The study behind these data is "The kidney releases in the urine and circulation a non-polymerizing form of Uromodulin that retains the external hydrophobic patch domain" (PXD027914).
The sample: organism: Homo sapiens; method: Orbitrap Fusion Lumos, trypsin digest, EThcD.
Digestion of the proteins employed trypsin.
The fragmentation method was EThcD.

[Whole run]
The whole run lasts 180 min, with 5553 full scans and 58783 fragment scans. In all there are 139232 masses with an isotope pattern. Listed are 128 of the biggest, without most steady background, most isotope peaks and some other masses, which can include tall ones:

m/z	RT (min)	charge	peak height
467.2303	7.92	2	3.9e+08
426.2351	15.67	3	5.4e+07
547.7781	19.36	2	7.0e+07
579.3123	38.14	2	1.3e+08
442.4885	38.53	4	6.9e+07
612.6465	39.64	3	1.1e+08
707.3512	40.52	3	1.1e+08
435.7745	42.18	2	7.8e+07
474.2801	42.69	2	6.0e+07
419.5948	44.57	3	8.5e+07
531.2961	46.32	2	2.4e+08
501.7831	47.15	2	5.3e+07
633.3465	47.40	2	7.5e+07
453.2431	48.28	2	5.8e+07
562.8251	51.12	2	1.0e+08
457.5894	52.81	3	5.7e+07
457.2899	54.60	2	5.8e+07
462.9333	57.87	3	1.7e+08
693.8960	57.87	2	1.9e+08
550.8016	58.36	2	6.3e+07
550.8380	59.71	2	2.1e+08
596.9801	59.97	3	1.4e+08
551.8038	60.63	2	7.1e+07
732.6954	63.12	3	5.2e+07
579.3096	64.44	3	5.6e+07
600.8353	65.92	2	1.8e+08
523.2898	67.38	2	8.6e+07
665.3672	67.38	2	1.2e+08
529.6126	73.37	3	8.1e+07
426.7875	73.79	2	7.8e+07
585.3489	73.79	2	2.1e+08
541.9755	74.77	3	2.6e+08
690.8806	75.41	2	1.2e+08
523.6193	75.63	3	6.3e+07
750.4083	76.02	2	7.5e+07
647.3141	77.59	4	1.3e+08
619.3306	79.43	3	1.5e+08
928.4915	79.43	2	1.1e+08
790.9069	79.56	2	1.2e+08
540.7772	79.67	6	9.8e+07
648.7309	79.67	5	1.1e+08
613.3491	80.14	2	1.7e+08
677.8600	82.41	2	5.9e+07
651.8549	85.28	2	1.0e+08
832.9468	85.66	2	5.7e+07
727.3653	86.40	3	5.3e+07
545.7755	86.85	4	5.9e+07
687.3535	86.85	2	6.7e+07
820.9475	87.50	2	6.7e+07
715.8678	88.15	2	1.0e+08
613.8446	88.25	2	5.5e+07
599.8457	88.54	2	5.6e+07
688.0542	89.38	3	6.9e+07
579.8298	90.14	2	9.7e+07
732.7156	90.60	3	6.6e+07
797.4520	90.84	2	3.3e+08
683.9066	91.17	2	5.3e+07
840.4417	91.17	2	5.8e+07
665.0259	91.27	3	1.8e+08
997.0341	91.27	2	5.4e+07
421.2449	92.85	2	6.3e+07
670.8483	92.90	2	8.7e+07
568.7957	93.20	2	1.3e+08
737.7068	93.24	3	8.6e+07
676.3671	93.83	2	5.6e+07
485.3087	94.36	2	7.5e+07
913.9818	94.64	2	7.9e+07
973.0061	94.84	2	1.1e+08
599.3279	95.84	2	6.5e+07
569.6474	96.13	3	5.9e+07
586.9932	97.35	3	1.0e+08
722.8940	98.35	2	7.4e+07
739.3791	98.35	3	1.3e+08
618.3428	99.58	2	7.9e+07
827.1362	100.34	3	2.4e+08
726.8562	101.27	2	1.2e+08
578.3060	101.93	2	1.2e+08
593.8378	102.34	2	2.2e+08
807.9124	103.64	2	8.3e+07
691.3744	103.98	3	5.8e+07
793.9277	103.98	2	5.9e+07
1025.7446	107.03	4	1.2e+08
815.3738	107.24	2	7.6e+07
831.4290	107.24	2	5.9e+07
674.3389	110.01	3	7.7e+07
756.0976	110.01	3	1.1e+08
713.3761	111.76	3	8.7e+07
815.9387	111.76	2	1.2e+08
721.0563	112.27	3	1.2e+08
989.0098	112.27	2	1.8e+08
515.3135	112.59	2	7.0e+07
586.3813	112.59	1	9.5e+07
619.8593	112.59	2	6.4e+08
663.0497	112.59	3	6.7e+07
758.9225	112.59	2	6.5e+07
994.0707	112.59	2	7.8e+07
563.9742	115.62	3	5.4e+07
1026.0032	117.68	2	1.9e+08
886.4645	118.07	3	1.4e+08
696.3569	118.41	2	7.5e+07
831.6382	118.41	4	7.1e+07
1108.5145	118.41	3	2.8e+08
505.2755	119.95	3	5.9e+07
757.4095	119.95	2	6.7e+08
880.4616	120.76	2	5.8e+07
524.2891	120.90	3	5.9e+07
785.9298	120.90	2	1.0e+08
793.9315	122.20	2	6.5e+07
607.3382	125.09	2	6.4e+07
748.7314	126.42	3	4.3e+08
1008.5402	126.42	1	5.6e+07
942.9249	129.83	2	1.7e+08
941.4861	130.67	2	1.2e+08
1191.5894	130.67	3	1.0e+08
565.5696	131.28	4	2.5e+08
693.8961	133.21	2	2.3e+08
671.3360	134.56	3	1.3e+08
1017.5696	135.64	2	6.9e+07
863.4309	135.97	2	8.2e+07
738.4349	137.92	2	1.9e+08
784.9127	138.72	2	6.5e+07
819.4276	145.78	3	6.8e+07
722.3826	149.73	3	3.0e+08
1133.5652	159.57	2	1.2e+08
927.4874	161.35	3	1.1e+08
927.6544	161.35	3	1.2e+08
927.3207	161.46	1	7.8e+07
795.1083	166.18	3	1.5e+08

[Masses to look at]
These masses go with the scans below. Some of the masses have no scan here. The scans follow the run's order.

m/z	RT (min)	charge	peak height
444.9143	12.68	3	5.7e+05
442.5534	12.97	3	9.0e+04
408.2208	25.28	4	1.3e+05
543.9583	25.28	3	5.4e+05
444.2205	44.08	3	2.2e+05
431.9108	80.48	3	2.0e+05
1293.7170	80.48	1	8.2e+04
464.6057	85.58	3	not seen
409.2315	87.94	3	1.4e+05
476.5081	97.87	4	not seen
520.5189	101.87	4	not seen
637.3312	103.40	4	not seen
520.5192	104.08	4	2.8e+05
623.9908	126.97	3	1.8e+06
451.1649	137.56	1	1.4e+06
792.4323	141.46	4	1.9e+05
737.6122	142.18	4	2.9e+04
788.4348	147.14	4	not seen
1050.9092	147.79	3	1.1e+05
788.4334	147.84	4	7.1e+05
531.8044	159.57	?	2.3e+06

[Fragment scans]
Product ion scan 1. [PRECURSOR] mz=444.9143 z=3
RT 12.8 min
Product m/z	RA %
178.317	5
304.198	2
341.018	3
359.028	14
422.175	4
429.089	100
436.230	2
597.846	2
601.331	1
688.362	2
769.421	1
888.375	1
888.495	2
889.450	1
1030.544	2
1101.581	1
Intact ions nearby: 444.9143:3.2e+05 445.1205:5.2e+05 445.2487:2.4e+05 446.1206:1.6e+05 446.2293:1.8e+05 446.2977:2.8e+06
Peak annotations:
z10	1030.544
z11	1101.581
c3	304.198
c6	601.331
c8	769.421
c12²⁺	597.846
First choice: KSAEPAAPKPSLH (fairly high, 90%)

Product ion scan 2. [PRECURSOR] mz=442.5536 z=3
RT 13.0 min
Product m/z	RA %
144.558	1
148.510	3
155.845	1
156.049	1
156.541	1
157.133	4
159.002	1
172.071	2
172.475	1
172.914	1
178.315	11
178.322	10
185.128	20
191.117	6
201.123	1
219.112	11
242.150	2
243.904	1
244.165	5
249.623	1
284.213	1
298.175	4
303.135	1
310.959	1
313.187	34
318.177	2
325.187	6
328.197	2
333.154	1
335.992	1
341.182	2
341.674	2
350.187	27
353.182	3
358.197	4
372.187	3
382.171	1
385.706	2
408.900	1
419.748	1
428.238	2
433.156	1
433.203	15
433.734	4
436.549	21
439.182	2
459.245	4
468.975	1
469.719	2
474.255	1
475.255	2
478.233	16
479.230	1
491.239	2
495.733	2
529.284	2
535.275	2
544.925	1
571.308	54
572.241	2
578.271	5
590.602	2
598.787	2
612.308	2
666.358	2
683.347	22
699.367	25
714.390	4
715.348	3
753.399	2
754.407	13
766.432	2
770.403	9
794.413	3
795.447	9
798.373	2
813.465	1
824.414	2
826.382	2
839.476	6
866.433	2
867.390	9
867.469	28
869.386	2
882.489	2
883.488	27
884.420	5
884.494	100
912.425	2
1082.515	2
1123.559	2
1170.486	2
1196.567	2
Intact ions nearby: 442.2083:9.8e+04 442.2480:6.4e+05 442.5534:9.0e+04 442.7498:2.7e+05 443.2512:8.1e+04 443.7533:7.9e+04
Peak annotations:
y3	318.177
y9²⁺	478.233
z5	529.284
z7	715.348
z11	1123.559
c5	475.255
c6	612.308
c7	683.347
c8	798.373
c9	912.425
c11	1082.515
c12	1196.567
c12²⁺	598.787
y9-NH3²⁺	469.719
b4-H2O	353.182
b8-H2O²⁺	382.171
b10-H2O²⁺	495.733
precursor-H2O³⁺	436.549
First choice: EGAISHADNLGNK (fairly high, 90%)
Probably co-isolated: IAQPTEPK [z=2] - b2 185.128, y2 244.165, b3 313.187, y4 474.255, y5 571.308, y6 699.367, y7 770.403

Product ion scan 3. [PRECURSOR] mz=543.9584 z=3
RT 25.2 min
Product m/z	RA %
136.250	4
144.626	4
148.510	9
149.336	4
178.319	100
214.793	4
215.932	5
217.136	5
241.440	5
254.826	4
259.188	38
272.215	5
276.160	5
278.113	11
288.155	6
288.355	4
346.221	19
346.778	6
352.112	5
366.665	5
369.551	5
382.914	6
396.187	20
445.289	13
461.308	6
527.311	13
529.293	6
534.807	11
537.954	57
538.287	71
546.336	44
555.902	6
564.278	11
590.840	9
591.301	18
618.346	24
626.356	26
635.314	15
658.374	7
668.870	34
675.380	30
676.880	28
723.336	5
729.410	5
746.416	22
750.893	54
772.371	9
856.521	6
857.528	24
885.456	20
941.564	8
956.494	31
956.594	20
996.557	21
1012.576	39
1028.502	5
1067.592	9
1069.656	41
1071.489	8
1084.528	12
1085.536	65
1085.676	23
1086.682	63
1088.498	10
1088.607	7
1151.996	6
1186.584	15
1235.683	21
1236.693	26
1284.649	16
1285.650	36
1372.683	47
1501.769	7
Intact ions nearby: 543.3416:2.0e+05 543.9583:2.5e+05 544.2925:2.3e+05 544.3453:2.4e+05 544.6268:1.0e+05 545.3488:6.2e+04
Peak annotations:
y4	461.308
y9	1012.576
y11²⁺	590.840
y12²⁺	626.356
y13²⁺	676.880
z2	259.188
z3	346.221
z4	445.289
z5	546.336
z6	675.380
z7	746.416
z9	996.557
z10	1067.592
z12	1235.683
z12²⁺	618.346
z13²⁺	668.870
b2	278.113
c3	396.187
c5	564.278
c6	635.314
c7	772.371
c8	885.456
c9	956.494
c10	1085.536
c11	1186.584
c12	1285.650
c13	1372.683
c14²⁺	750.893
z12+H	1236.693
c10-H	1084.528
c12-H	1284.649
precursor-H2O³⁺	537.954
precursor-NH3³⁺	538.287
TVS internal	288.155
First choice: YNTAPAHIAETVSKK (high, 99%)

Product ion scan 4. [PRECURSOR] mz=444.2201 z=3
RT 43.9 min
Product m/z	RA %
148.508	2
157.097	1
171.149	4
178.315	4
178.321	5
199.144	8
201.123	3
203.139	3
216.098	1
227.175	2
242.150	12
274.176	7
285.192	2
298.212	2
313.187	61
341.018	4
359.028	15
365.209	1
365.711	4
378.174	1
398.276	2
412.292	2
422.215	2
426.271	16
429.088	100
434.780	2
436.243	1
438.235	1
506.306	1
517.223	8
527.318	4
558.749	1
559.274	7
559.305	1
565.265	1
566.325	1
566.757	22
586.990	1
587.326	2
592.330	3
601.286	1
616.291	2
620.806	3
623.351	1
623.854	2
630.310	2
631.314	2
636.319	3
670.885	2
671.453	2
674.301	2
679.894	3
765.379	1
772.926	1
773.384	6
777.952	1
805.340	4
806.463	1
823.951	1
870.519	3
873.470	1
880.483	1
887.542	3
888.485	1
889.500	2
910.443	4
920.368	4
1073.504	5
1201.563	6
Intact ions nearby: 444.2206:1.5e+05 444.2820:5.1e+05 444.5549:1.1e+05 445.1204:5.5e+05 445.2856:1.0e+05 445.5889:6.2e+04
Peak annotations:
y3	438.235
y8²⁺	517.223
y9²⁺	566.757
y9³⁺	378.174
y10²⁺	616.291
z3	422.215
z4	559.274
z5	674.301
z6	805.340
z7	920.368
z9²⁺	558.749
b2	199.144
b3	298.212
c4	412.292
c5	527.318
c7	773.384
c8	910.443
c9	1073.504
c10	1201.563
c10²⁺	601.286
a2	171.149
First choice: VVVPDMDHYQK (high, 99%)

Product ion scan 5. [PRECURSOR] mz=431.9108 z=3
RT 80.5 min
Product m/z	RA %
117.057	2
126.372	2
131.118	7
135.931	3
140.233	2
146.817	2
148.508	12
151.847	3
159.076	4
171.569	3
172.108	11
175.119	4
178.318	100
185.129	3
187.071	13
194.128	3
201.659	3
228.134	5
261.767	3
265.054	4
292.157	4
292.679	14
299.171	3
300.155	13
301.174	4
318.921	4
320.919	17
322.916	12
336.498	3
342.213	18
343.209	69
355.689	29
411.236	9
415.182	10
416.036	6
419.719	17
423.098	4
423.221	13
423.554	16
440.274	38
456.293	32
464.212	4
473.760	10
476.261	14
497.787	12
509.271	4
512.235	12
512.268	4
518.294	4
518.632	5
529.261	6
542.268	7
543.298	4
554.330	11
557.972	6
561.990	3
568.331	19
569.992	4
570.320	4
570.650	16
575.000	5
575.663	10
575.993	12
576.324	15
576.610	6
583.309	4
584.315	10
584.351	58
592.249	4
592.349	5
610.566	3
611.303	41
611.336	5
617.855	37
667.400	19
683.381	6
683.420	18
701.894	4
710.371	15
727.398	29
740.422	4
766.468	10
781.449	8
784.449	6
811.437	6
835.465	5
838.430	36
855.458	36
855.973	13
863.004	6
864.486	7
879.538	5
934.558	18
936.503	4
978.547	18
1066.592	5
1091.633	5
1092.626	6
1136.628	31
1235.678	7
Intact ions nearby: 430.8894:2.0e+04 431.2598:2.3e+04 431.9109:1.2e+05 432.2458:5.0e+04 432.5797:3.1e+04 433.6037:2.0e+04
Peak annotations:
y1	175.119
y3	343.209
y3²⁺	172.108
y4	456.293
y5	584.351
y5²⁺	292.679
y6	683.420
y6²⁺	342.213
y8	879.538
y9²⁺	497.787
y10²⁺	554.330
z4	440.274
z5	568.331
z6	667.400
z7	766.468
z9	978.547
z10	1091.633
b2	187.071
b3	300.155
b4	415.182
b5	512.235
b6	611.303
b7	710.371
b8	838.430
c5	529.261
c7	727.398
c8	855.458
c11	1136.628
a2	159.076
a6	583.309
VQ internal	228.134
First choice: ADLDPVVQIPAR (high, 99%)

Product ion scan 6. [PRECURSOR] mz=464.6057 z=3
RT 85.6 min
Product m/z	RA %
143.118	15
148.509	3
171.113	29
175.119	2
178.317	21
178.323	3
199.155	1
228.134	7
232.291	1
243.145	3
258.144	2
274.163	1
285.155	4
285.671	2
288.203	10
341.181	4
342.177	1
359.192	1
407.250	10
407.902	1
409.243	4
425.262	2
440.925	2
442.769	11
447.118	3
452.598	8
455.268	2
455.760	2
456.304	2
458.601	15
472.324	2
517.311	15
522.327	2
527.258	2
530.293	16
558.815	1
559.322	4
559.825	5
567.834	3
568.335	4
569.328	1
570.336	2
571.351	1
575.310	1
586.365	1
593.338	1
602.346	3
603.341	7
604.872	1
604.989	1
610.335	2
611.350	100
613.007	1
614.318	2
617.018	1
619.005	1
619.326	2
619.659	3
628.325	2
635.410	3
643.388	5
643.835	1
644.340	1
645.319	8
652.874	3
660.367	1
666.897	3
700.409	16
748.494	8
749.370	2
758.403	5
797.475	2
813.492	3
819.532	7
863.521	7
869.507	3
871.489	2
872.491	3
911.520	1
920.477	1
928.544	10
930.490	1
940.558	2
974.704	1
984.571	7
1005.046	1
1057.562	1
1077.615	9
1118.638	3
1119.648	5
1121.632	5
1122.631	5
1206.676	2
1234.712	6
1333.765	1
Peak annotations:
y1	175.119
y2	288.203
y3	425.262
y9²⁺	517.311
y10²⁺	567.834
y11²⁺	611.350
y11³⁺	407.902
y12³⁺	440.925
z3	409.243
z4	522.327
z5	635.410
z6	748.494
z7	863.521
z10	1118.638
z10²⁺	559.825
z11²⁺	603.341
z12²⁺	652.874
b2	171.113
b3	258.144
b4	359.192
c6	530.293
c7	645.319
c8	758.403
c9	871.489
c10	984.571
c11	1121.632
c12	1234.712
y3-H2O	407.250
y10-NH3²⁺	559.322
y11-H2O²⁺	602.346
z10+H	1119.648
z11+H	1206.676
b4-H2O	341.181
c3-H	274.163
a2	143.118
precursor-H2O³⁺	458.601
y10²⁺ iso1	568.335
c9 iso1	872.491
c11 iso1	1122.631
First choice: AVSTPGDILLHIR (fairly high, 90%); else AVSTPGDLLLHIR (very low, 10%)
I/L variants: identical fragment masses.

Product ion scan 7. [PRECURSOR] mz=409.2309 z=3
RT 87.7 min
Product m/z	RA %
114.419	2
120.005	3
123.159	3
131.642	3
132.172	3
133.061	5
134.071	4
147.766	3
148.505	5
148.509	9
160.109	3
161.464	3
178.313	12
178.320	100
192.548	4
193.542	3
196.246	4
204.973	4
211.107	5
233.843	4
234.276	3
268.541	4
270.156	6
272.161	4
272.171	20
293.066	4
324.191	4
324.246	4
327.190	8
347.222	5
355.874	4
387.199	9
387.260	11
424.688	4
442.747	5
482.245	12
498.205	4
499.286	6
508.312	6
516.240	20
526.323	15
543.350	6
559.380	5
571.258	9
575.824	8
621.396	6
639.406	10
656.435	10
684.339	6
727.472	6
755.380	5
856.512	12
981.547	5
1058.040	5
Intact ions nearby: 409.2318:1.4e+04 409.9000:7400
Peak annotations:
y2	272.171
y3	387.199
y4	516.240
y8²⁺	442.747
y9²⁺	499.286
z5	571.258
z6	684.339
z7	755.380
z9	981.547
b5	526.323
b6	639.406
c5	543.350
c6	656.435
c7	727.472
c8	856.512
b2-H2O	211.107
b3-H2O	324.191
b5-H2O	508.312
b6-H2O	621.396
First choice: EVLLALAEDPR (high, 99%)

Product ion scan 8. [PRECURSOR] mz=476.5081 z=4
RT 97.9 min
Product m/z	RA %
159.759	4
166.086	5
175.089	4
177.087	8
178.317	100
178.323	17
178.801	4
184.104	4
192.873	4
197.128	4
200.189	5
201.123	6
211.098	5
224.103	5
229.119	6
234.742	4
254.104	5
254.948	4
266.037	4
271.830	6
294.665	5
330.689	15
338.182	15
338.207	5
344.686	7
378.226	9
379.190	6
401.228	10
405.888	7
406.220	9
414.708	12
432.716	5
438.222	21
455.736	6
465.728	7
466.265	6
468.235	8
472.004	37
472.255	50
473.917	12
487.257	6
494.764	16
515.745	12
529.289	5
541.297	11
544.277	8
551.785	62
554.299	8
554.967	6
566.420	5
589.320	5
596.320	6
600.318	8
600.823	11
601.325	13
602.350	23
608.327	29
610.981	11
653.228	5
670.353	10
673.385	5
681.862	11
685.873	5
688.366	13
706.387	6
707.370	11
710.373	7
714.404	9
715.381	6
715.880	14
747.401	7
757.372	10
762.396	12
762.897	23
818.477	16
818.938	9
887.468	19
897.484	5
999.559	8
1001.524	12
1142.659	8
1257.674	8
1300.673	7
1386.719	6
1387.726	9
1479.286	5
Peak annotations:
y7²⁺	438.222
y8²⁺	494.764
y9²⁺	551.785
y10²⁺	608.327
y10³⁺	405.888
y11²⁺	681.862
y12²⁺	710.373
y12³⁺	473.917
y14³⁺	554.299
z10²⁺	600.318
b5	541.297
b6	688.366
c7	818.477
c10	1142.659
c11	1257.674
c12	1386.719
c13²⁺	762.396
c14²⁺	818.938
c15²⁺	887.468
b3-H2O	338.207
b4-H2O	466.265
b6-H2O	670.353
b8-H2O	897.484
precursor-H2O⁴⁺	472.004
precursor-NH3⁴⁺	472.255
y10³⁺ iso1	406.220
z10²⁺ iso1	600.823
z10²⁺ iso2	601.325
c12 iso1	1387.726
First choice: ELLQGFINLPDEHLHK (high, 99%)

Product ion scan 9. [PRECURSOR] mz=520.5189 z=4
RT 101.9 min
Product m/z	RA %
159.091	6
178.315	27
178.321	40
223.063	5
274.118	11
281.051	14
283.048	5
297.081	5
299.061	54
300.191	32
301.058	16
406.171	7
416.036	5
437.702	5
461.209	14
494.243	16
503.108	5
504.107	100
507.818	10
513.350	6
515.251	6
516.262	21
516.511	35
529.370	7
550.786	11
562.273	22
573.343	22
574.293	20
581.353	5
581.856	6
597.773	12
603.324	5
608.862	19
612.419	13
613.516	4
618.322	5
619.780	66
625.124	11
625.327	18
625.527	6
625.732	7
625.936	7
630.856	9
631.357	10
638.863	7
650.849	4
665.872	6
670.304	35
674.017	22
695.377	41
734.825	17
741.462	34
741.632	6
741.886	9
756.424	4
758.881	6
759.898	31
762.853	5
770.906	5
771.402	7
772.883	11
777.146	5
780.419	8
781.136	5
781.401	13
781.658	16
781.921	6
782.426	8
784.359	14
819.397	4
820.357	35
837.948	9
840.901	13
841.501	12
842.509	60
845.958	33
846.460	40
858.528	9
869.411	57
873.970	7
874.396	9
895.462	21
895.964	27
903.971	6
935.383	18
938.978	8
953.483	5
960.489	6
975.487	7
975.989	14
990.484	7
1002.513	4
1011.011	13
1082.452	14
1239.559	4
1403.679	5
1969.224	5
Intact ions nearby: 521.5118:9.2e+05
Peak annotations:
y5	529.370
y8	858.528
y9²⁺	507.818
y10²⁺	581.353
y11²⁺	638.863
y14²⁺	845.958
z5	513.350
z6	612.419
z7	741.462
z8	842.509
z10²⁺	573.343
z11²⁺	630.856
z12²⁺	695.377
z13²⁺	759.898
z14²⁺	837.948
z15²⁺	895.462
z16²⁺	938.978
b2	274.118
c3	406.171
c4	562.273
c6	820.357
c7	935.383
c8	1082.452
c9²⁺	619.780
c10²⁺	670.304
c11²⁺	734.825
c12²⁺	784.359
c13²⁺	840.901
c14²⁺	869.411
c16²⁺	975.487
y8-NH3	841.501
precursor-NH3⁴⁺	516.262
imm. W	159.091
precursor-NH3⁴⁺ iso1	516.511
y10²⁺ iso1	581.856
z11²⁺ iso1	631.357
y14²⁺ iso1	846.460
z15²⁺ iso1	895.964
c16²⁺ iso1	975.989
First choice: WSDREEDFRTEVLGLVK (high, 99%)

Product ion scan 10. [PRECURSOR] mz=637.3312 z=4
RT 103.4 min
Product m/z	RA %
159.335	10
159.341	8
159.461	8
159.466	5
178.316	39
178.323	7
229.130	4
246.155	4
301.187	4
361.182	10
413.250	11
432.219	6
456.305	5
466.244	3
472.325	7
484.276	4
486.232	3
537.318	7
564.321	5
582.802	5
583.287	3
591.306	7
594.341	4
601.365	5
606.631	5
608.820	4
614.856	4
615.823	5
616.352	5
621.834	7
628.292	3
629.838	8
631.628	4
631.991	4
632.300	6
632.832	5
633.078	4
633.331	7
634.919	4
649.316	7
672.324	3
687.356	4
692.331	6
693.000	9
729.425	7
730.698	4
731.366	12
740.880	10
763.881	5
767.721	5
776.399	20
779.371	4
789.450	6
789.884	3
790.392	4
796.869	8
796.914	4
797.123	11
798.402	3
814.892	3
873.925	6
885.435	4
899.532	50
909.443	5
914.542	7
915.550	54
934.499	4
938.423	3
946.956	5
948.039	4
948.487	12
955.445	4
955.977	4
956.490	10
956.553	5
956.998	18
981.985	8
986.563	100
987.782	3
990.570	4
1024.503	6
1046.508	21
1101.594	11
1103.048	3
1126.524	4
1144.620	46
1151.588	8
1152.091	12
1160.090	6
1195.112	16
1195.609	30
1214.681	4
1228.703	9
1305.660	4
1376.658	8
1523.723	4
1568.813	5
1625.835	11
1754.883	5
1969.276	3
Peak annotations:
y2	246.155
y4	472.325
y5	601.365
y5²⁺	301.187
y6	729.425
y8	899.532
y9	986.563
y10	1101.594
z4	456.305
z12	1305.660
z14²⁺	779.371
z15²⁺	814.892
z21²⁺	1151.588
b16²⁺	873.925
b17²⁺	909.443
b17³⁺	606.631
b18³⁺	649.316
b19³⁺	692.331
b21³⁺	767.721
c9	990.570
c10²⁺	564.321
c11²⁺	621.834
c18²⁺	981.985
c19²⁺	1046.508
c20²⁺	1103.048
c22²⁺	1195.112
y2-NH3	229.130
precursor-H2O⁴⁺	632.832
precursor-NH3⁴⁺	633.078
QELL internal	484.276
precursor-NH3⁴⁺ iso1	633.331
z21²⁺ iso1	1152.091
c22²⁺ iso1	1195.609
First choice: VEQPVHVLAHDYGDSVAQELLAR (high, 99%)

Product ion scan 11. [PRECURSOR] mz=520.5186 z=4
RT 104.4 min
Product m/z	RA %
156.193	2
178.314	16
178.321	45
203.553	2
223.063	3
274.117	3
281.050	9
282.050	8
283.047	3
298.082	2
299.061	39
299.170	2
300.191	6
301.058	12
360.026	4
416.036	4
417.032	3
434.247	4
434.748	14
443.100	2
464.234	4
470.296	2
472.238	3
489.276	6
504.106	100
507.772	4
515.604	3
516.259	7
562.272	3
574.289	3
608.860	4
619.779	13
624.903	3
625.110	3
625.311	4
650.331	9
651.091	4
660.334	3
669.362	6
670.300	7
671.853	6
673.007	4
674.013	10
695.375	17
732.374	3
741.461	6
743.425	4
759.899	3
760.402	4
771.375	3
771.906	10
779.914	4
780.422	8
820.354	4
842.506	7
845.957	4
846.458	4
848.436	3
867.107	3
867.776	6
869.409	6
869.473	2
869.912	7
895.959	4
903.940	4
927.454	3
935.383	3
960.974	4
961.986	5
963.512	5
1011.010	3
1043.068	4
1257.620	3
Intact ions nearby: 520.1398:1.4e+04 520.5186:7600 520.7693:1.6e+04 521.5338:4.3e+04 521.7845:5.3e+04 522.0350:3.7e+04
Same precursor as scan 9, but 2 min later. Recurring here: that scan's c9²⁺, c10²⁺, c14²⁺, y14²⁺, z7, z8, z12²⁺ and z13²⁺.
Peak annotations:
y14²⁺	845.957
z7	741.461
z8	842.506
z12²⁺	695.375
z13²⁺	759.899
b2	274.117
c4	562.272
c6	820.354
c7	935.383
c9²⁺	619.779
c10²⁺	670.300
c14²⁺	869.409
precursor-NH3⁴⁺	516.259
z13²⁺ iso1	760.402
y14²⁺ iso1	846.458
c14²⁺ iso1	869.912
First choice: WSDREEDFRTEVLGLVK (high, 99%)

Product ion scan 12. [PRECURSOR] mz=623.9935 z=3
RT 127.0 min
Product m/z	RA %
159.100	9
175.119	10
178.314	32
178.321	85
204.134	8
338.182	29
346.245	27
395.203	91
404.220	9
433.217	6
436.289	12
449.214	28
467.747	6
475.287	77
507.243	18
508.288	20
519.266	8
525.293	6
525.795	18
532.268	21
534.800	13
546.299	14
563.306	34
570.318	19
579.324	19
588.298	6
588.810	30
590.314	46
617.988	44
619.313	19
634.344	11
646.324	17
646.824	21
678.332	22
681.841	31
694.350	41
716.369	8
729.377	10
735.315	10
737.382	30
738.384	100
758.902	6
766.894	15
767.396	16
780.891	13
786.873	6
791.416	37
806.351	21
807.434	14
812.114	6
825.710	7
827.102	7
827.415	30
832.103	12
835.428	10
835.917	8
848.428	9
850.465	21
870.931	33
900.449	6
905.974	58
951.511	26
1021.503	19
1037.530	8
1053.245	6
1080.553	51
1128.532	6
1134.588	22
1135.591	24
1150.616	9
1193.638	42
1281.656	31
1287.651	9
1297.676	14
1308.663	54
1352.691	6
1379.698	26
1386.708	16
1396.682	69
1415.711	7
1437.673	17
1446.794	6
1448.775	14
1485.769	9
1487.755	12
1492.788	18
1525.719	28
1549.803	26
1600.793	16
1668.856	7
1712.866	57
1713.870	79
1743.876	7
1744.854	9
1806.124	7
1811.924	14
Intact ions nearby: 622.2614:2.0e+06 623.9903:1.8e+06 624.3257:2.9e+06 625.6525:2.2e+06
Peak annotations:
y1	175.119
y2	338.182
y3	395.203
y4	508.288
y5	579.324
y6	694.350
y7	807.434
y7²⁺	404.220
y9	1037.530
y9²⁺	519.266
y10	1150.616
y11	1297.676
y14²⁺	835.428
z1	159.100
z5	563.306
z6	678.332
z7	791.416
z9	1021.503
z10	1134.588
z11	1281.656
z12	1396.682
z13	1525.719
z14²⁺	827.415
z15²⁺	870.931
b8²⁺	467.747
b9²⁺	532.268
b10²⁺	588.810
b11²⁺	646.324
b12²⁺	681.841
b13²⁺	738.384
b14²⁺	766.894
b15²⁺	848.428
c3	346.245
c4	475.287
c5	590.314
c6	737.382
c7	850.465
c8	951.511
c9	1080.553
c10	1193.638
c11	1308.663
c12	1379.698
c13	1492.788
c14	1549.803
c15	1712.866
z10+H	1135.591
b13-H2O²⁺	729.377
precursor-H2O³⁺	617.988
b11²⁺ iso1	646.824
b14²⁺ iso1	767.396
c15 iso1	1713.870
First choice: LSKEDFLTELDALGYR (high, 99%)

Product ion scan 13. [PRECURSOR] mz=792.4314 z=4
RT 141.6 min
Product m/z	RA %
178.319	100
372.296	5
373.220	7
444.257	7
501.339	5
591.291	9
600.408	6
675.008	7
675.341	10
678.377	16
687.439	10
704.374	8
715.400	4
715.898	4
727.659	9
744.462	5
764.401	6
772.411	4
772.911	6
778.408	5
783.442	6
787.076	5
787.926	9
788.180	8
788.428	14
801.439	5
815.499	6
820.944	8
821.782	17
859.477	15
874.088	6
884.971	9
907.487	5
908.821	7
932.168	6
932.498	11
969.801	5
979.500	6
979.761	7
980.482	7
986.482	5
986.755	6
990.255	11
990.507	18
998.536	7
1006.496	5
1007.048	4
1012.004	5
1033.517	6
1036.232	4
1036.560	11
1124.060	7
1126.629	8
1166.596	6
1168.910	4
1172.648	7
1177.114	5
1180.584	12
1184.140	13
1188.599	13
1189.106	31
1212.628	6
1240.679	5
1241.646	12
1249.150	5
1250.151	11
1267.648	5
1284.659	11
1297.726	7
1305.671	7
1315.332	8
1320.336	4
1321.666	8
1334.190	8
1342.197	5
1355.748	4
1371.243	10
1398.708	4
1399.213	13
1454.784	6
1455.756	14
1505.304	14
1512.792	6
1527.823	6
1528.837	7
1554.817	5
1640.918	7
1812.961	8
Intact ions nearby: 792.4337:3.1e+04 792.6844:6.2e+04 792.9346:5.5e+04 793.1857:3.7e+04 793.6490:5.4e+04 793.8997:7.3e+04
Peak annotations:
y3	373.220
y4	444.257
y5	591.291
y6	704.374
y14²⁺	772.411
y23²⁺	1249.150
y25²⁺	1342.197
z7	801.439
z12	1355.748
z12²⁺	678.377
z14²⁺	764.401
z15²⁺	820.944
z16²⁺	884.971
z18²⁺	998.536
z21²⁺	1177.114
z22²⁺	1212.628
z24²⁺	1284.659
z25²⁺	1334.190
z26²⁺	1398.708
b23³⁺	821.782
b24³⁺	859.477
b26³⁺	932.168
c3	372.296
c4	501.339
c5	600.408
c6	687.439
c7	744.462
c8	815.499
c11	1172.648
c14	1527.823
c15	1640.918
c17	1812.961
c21²⁺	1126.629
c22²⁺	1184.140
c23²⁺	1240.679
c27²⁺	1454.784
c28²⁺	1505.304
precursor-H2O⁴⁺	787.926
precursor-NH3⁴⁺	788.180
y14²⁺ iso1	772.911
precursor-NH3⁴⁺ iso1	788.428
b26³⁺ iso1	932.498
z26²⁺ iso1	1399.213
c14 iso1	1528.837
First choice: KIIEVSGADIENIQLDGKPLTDLLM[Oxidation]APTR (high, 99%)

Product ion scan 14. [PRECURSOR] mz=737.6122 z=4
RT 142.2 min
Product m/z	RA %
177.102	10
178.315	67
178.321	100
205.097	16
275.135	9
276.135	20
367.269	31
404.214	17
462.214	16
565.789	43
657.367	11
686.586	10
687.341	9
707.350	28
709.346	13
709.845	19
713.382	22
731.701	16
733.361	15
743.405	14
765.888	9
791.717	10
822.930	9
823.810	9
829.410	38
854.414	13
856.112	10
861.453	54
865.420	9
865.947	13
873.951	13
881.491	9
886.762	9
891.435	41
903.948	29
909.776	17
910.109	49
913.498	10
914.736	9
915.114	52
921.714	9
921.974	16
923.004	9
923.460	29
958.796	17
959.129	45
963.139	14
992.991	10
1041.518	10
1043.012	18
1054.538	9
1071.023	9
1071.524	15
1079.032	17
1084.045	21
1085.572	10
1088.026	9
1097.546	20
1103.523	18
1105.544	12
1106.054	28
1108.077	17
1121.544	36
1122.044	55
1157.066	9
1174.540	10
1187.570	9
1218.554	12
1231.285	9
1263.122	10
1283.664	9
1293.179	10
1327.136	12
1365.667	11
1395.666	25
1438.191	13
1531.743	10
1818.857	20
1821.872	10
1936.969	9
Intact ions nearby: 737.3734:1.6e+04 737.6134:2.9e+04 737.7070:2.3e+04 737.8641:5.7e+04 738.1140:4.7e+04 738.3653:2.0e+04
Peak annotations:
y15²⁺	873.951
y19²⁺	1079.032
y21³⁺	791.717
y22³⁺	829.410
y23³⁺	891.435
y24³⁺	915.114
y24⁴⁺	686.586
z9²⁺	565.789
z12²⁺	709.346
z13²⁺	765.888
z15²⁺	865.947
z16²⁺	923.460
z19²⁺	1071.023
z20²⁺	1121.544
z24³⁺	909.776
z25³⁺	958.796
b2	205.097
b3	276.135
b4	462.214
c6	707.350
c8	865.420
c10	1103.523
c11	1218.554
c13²⁺	709.845
c14	1531.743
c17	1818.857
c24²⁺	1327.136
c25²⁺	1395.666
y18-H2O²⁺	1041.518
a2	177.102
precursor-NH3⁴⁺	733.361
z24³⁺ iso1	910.109
z25³⁺ iso1	959.129
z19²⁺ iso1	1071.524
z20²⁺ iso1	1122.044
First choice: GFAWLDTGTHDSLLEASTYVQTIEHR (high, 99%)

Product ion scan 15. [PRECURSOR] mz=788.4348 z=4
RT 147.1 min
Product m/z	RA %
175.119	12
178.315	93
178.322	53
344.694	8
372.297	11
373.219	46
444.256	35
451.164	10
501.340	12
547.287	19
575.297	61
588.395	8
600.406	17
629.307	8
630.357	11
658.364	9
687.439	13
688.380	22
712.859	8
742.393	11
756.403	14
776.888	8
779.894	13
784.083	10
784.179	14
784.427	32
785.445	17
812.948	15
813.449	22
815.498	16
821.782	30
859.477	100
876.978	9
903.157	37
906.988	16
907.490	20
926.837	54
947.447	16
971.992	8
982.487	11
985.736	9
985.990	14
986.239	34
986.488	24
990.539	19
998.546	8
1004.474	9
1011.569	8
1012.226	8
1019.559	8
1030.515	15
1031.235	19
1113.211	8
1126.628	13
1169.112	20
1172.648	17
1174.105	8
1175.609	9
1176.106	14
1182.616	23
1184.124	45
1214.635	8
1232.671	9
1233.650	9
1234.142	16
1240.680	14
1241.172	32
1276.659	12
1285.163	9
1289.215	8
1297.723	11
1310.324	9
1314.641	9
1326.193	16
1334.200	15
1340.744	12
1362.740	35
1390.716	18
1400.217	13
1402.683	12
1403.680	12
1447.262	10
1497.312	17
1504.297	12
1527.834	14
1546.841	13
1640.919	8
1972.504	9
Compared with scan 13, this peptide measures about 15.99 Da lighter. Shared peaks include that scan's c5, c6, c8, c11, c21²⁺, c23²⁺, y3 and y4. Moved by the same mass, divided by the ion's charge: scan 13's b26³⁺ to 926.837, c28²⁺ to 1497.312, y5 to 575.297, y6 to 688.380, y25²⁺ to 1334.200.
Peak annotations:
y1	175.119
y3	373.219
y4	444.256
y5	575.297
y6	688.380
y6²⁺	344.694
y18²⁺	998.546
y25²⁺	1334.200
z7	785.445
z14²⁺	756.403
z15²⁺	812.948
z16²⁺	876.978
z18²⁺	990.539
z21²⁺	1169.112
z24²⁺	1276.659
z25²⁺	1326.193
z26²⁺	1390.716
z27²⁺	1447.262
b22³⁺	784.083
b23³⁺	821.782
b24³⁺	859.477
b25³⁺	903.157
b26³⁺	926.837
c3	372.297
c4	501.340
c5	600.406
c6	687.439
c8	815.498
c11	1172.648
c17²⁺	906.988
c19²⁺	1019.559
c21²⁺	1126.628
c23²⁺	1240.680
c25²⁺	1362.740
c28²⁺	1497.312
precursor-NH3⁴⁺	784.179
precursor-NH3⁴⁺ iso1	784.427
z15²⁺ iso1	813.449
c17²⁺ iso1	907.490
c23²⁺ iso1	1241.172
First choice: KIIEVSGADIENIQLDGKPLTDLLMAPTR (high, 99%)

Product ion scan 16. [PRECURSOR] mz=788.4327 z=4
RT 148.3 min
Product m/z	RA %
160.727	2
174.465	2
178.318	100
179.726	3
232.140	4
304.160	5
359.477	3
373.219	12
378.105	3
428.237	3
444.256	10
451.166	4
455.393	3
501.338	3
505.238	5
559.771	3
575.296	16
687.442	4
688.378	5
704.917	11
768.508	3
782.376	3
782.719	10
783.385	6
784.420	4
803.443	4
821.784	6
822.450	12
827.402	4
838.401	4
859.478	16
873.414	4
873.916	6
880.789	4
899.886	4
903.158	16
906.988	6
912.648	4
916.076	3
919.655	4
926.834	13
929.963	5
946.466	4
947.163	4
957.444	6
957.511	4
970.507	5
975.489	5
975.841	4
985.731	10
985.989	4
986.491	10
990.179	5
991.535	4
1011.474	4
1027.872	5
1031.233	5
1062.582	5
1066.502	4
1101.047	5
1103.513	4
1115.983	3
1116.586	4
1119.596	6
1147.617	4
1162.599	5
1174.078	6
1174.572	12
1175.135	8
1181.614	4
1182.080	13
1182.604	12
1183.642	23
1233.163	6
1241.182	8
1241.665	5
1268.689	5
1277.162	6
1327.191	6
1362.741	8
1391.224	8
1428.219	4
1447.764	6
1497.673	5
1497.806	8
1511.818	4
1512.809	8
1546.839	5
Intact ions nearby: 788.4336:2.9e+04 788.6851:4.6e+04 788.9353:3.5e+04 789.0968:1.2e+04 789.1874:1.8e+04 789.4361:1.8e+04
Same precursor as scan 15. Shared peaks include scan 15's c4, c6, c17²⁺, c25²⁺, y3, y4, y5 and y6.
Peak annotations:
y3	373.219
y4	444.256
y5	575.296
y6	688.378
y20²⁺	1119.596
y27³⁺	970.507
z4	428.237
z14	1511.818
z23²⁺	1233.163
b23³⁺	821.784
b24³⁺	859.478
b25³⁺	903.158
b26³⁺	926.834
c4	501.338
c6	687.442
c17²⁺	906.988
c25²⁺	1362.741
z14+H	1512.809
b15-H2O²⁺	803.443
First choice: KIIEVSGADIENIQLDGKPLTDLLMAPTR (fairly high, 90%)

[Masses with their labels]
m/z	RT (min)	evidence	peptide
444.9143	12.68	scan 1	KSAEPAAPKPSLH
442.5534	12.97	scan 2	EGAISHADNLGNK
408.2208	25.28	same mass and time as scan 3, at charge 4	YNTAPAHIAETVSKK
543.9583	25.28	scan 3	YNTAPAHIAETVSKK
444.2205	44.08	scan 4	VVVPDMDHYQK
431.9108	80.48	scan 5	ADLDPVVQIPAR
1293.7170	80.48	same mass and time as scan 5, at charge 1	ADLDPVVQIPAR
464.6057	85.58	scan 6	AVSTPGDILLHIR
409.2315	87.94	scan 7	EVLLALAEDPR
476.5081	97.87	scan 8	ELLQGFINLPDEHLHK
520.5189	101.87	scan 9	WSDREEDFRTEVLGLVK
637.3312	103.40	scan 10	VEQPVHVLAHDYGDSVAQELLAR
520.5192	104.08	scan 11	WSDREEDFRTEVLGLVK
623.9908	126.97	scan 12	LSKEDFLTELDALGYR
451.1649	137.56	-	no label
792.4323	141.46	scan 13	KIIEVSGADIENIQLDGKPLTDLLM[Oxidation]APTR
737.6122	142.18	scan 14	GFAWLDTGTHDSLLEASTYVQTIEHR
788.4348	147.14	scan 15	KIIEVSGADIENIQLDGKPLTDLLMAPTR
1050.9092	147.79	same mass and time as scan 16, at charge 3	KIIEVSGADIENIQLDGKPLTDLLMAPTR
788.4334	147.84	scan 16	KIIEVSGADIENIQLDGKPLTDLLMAPTR
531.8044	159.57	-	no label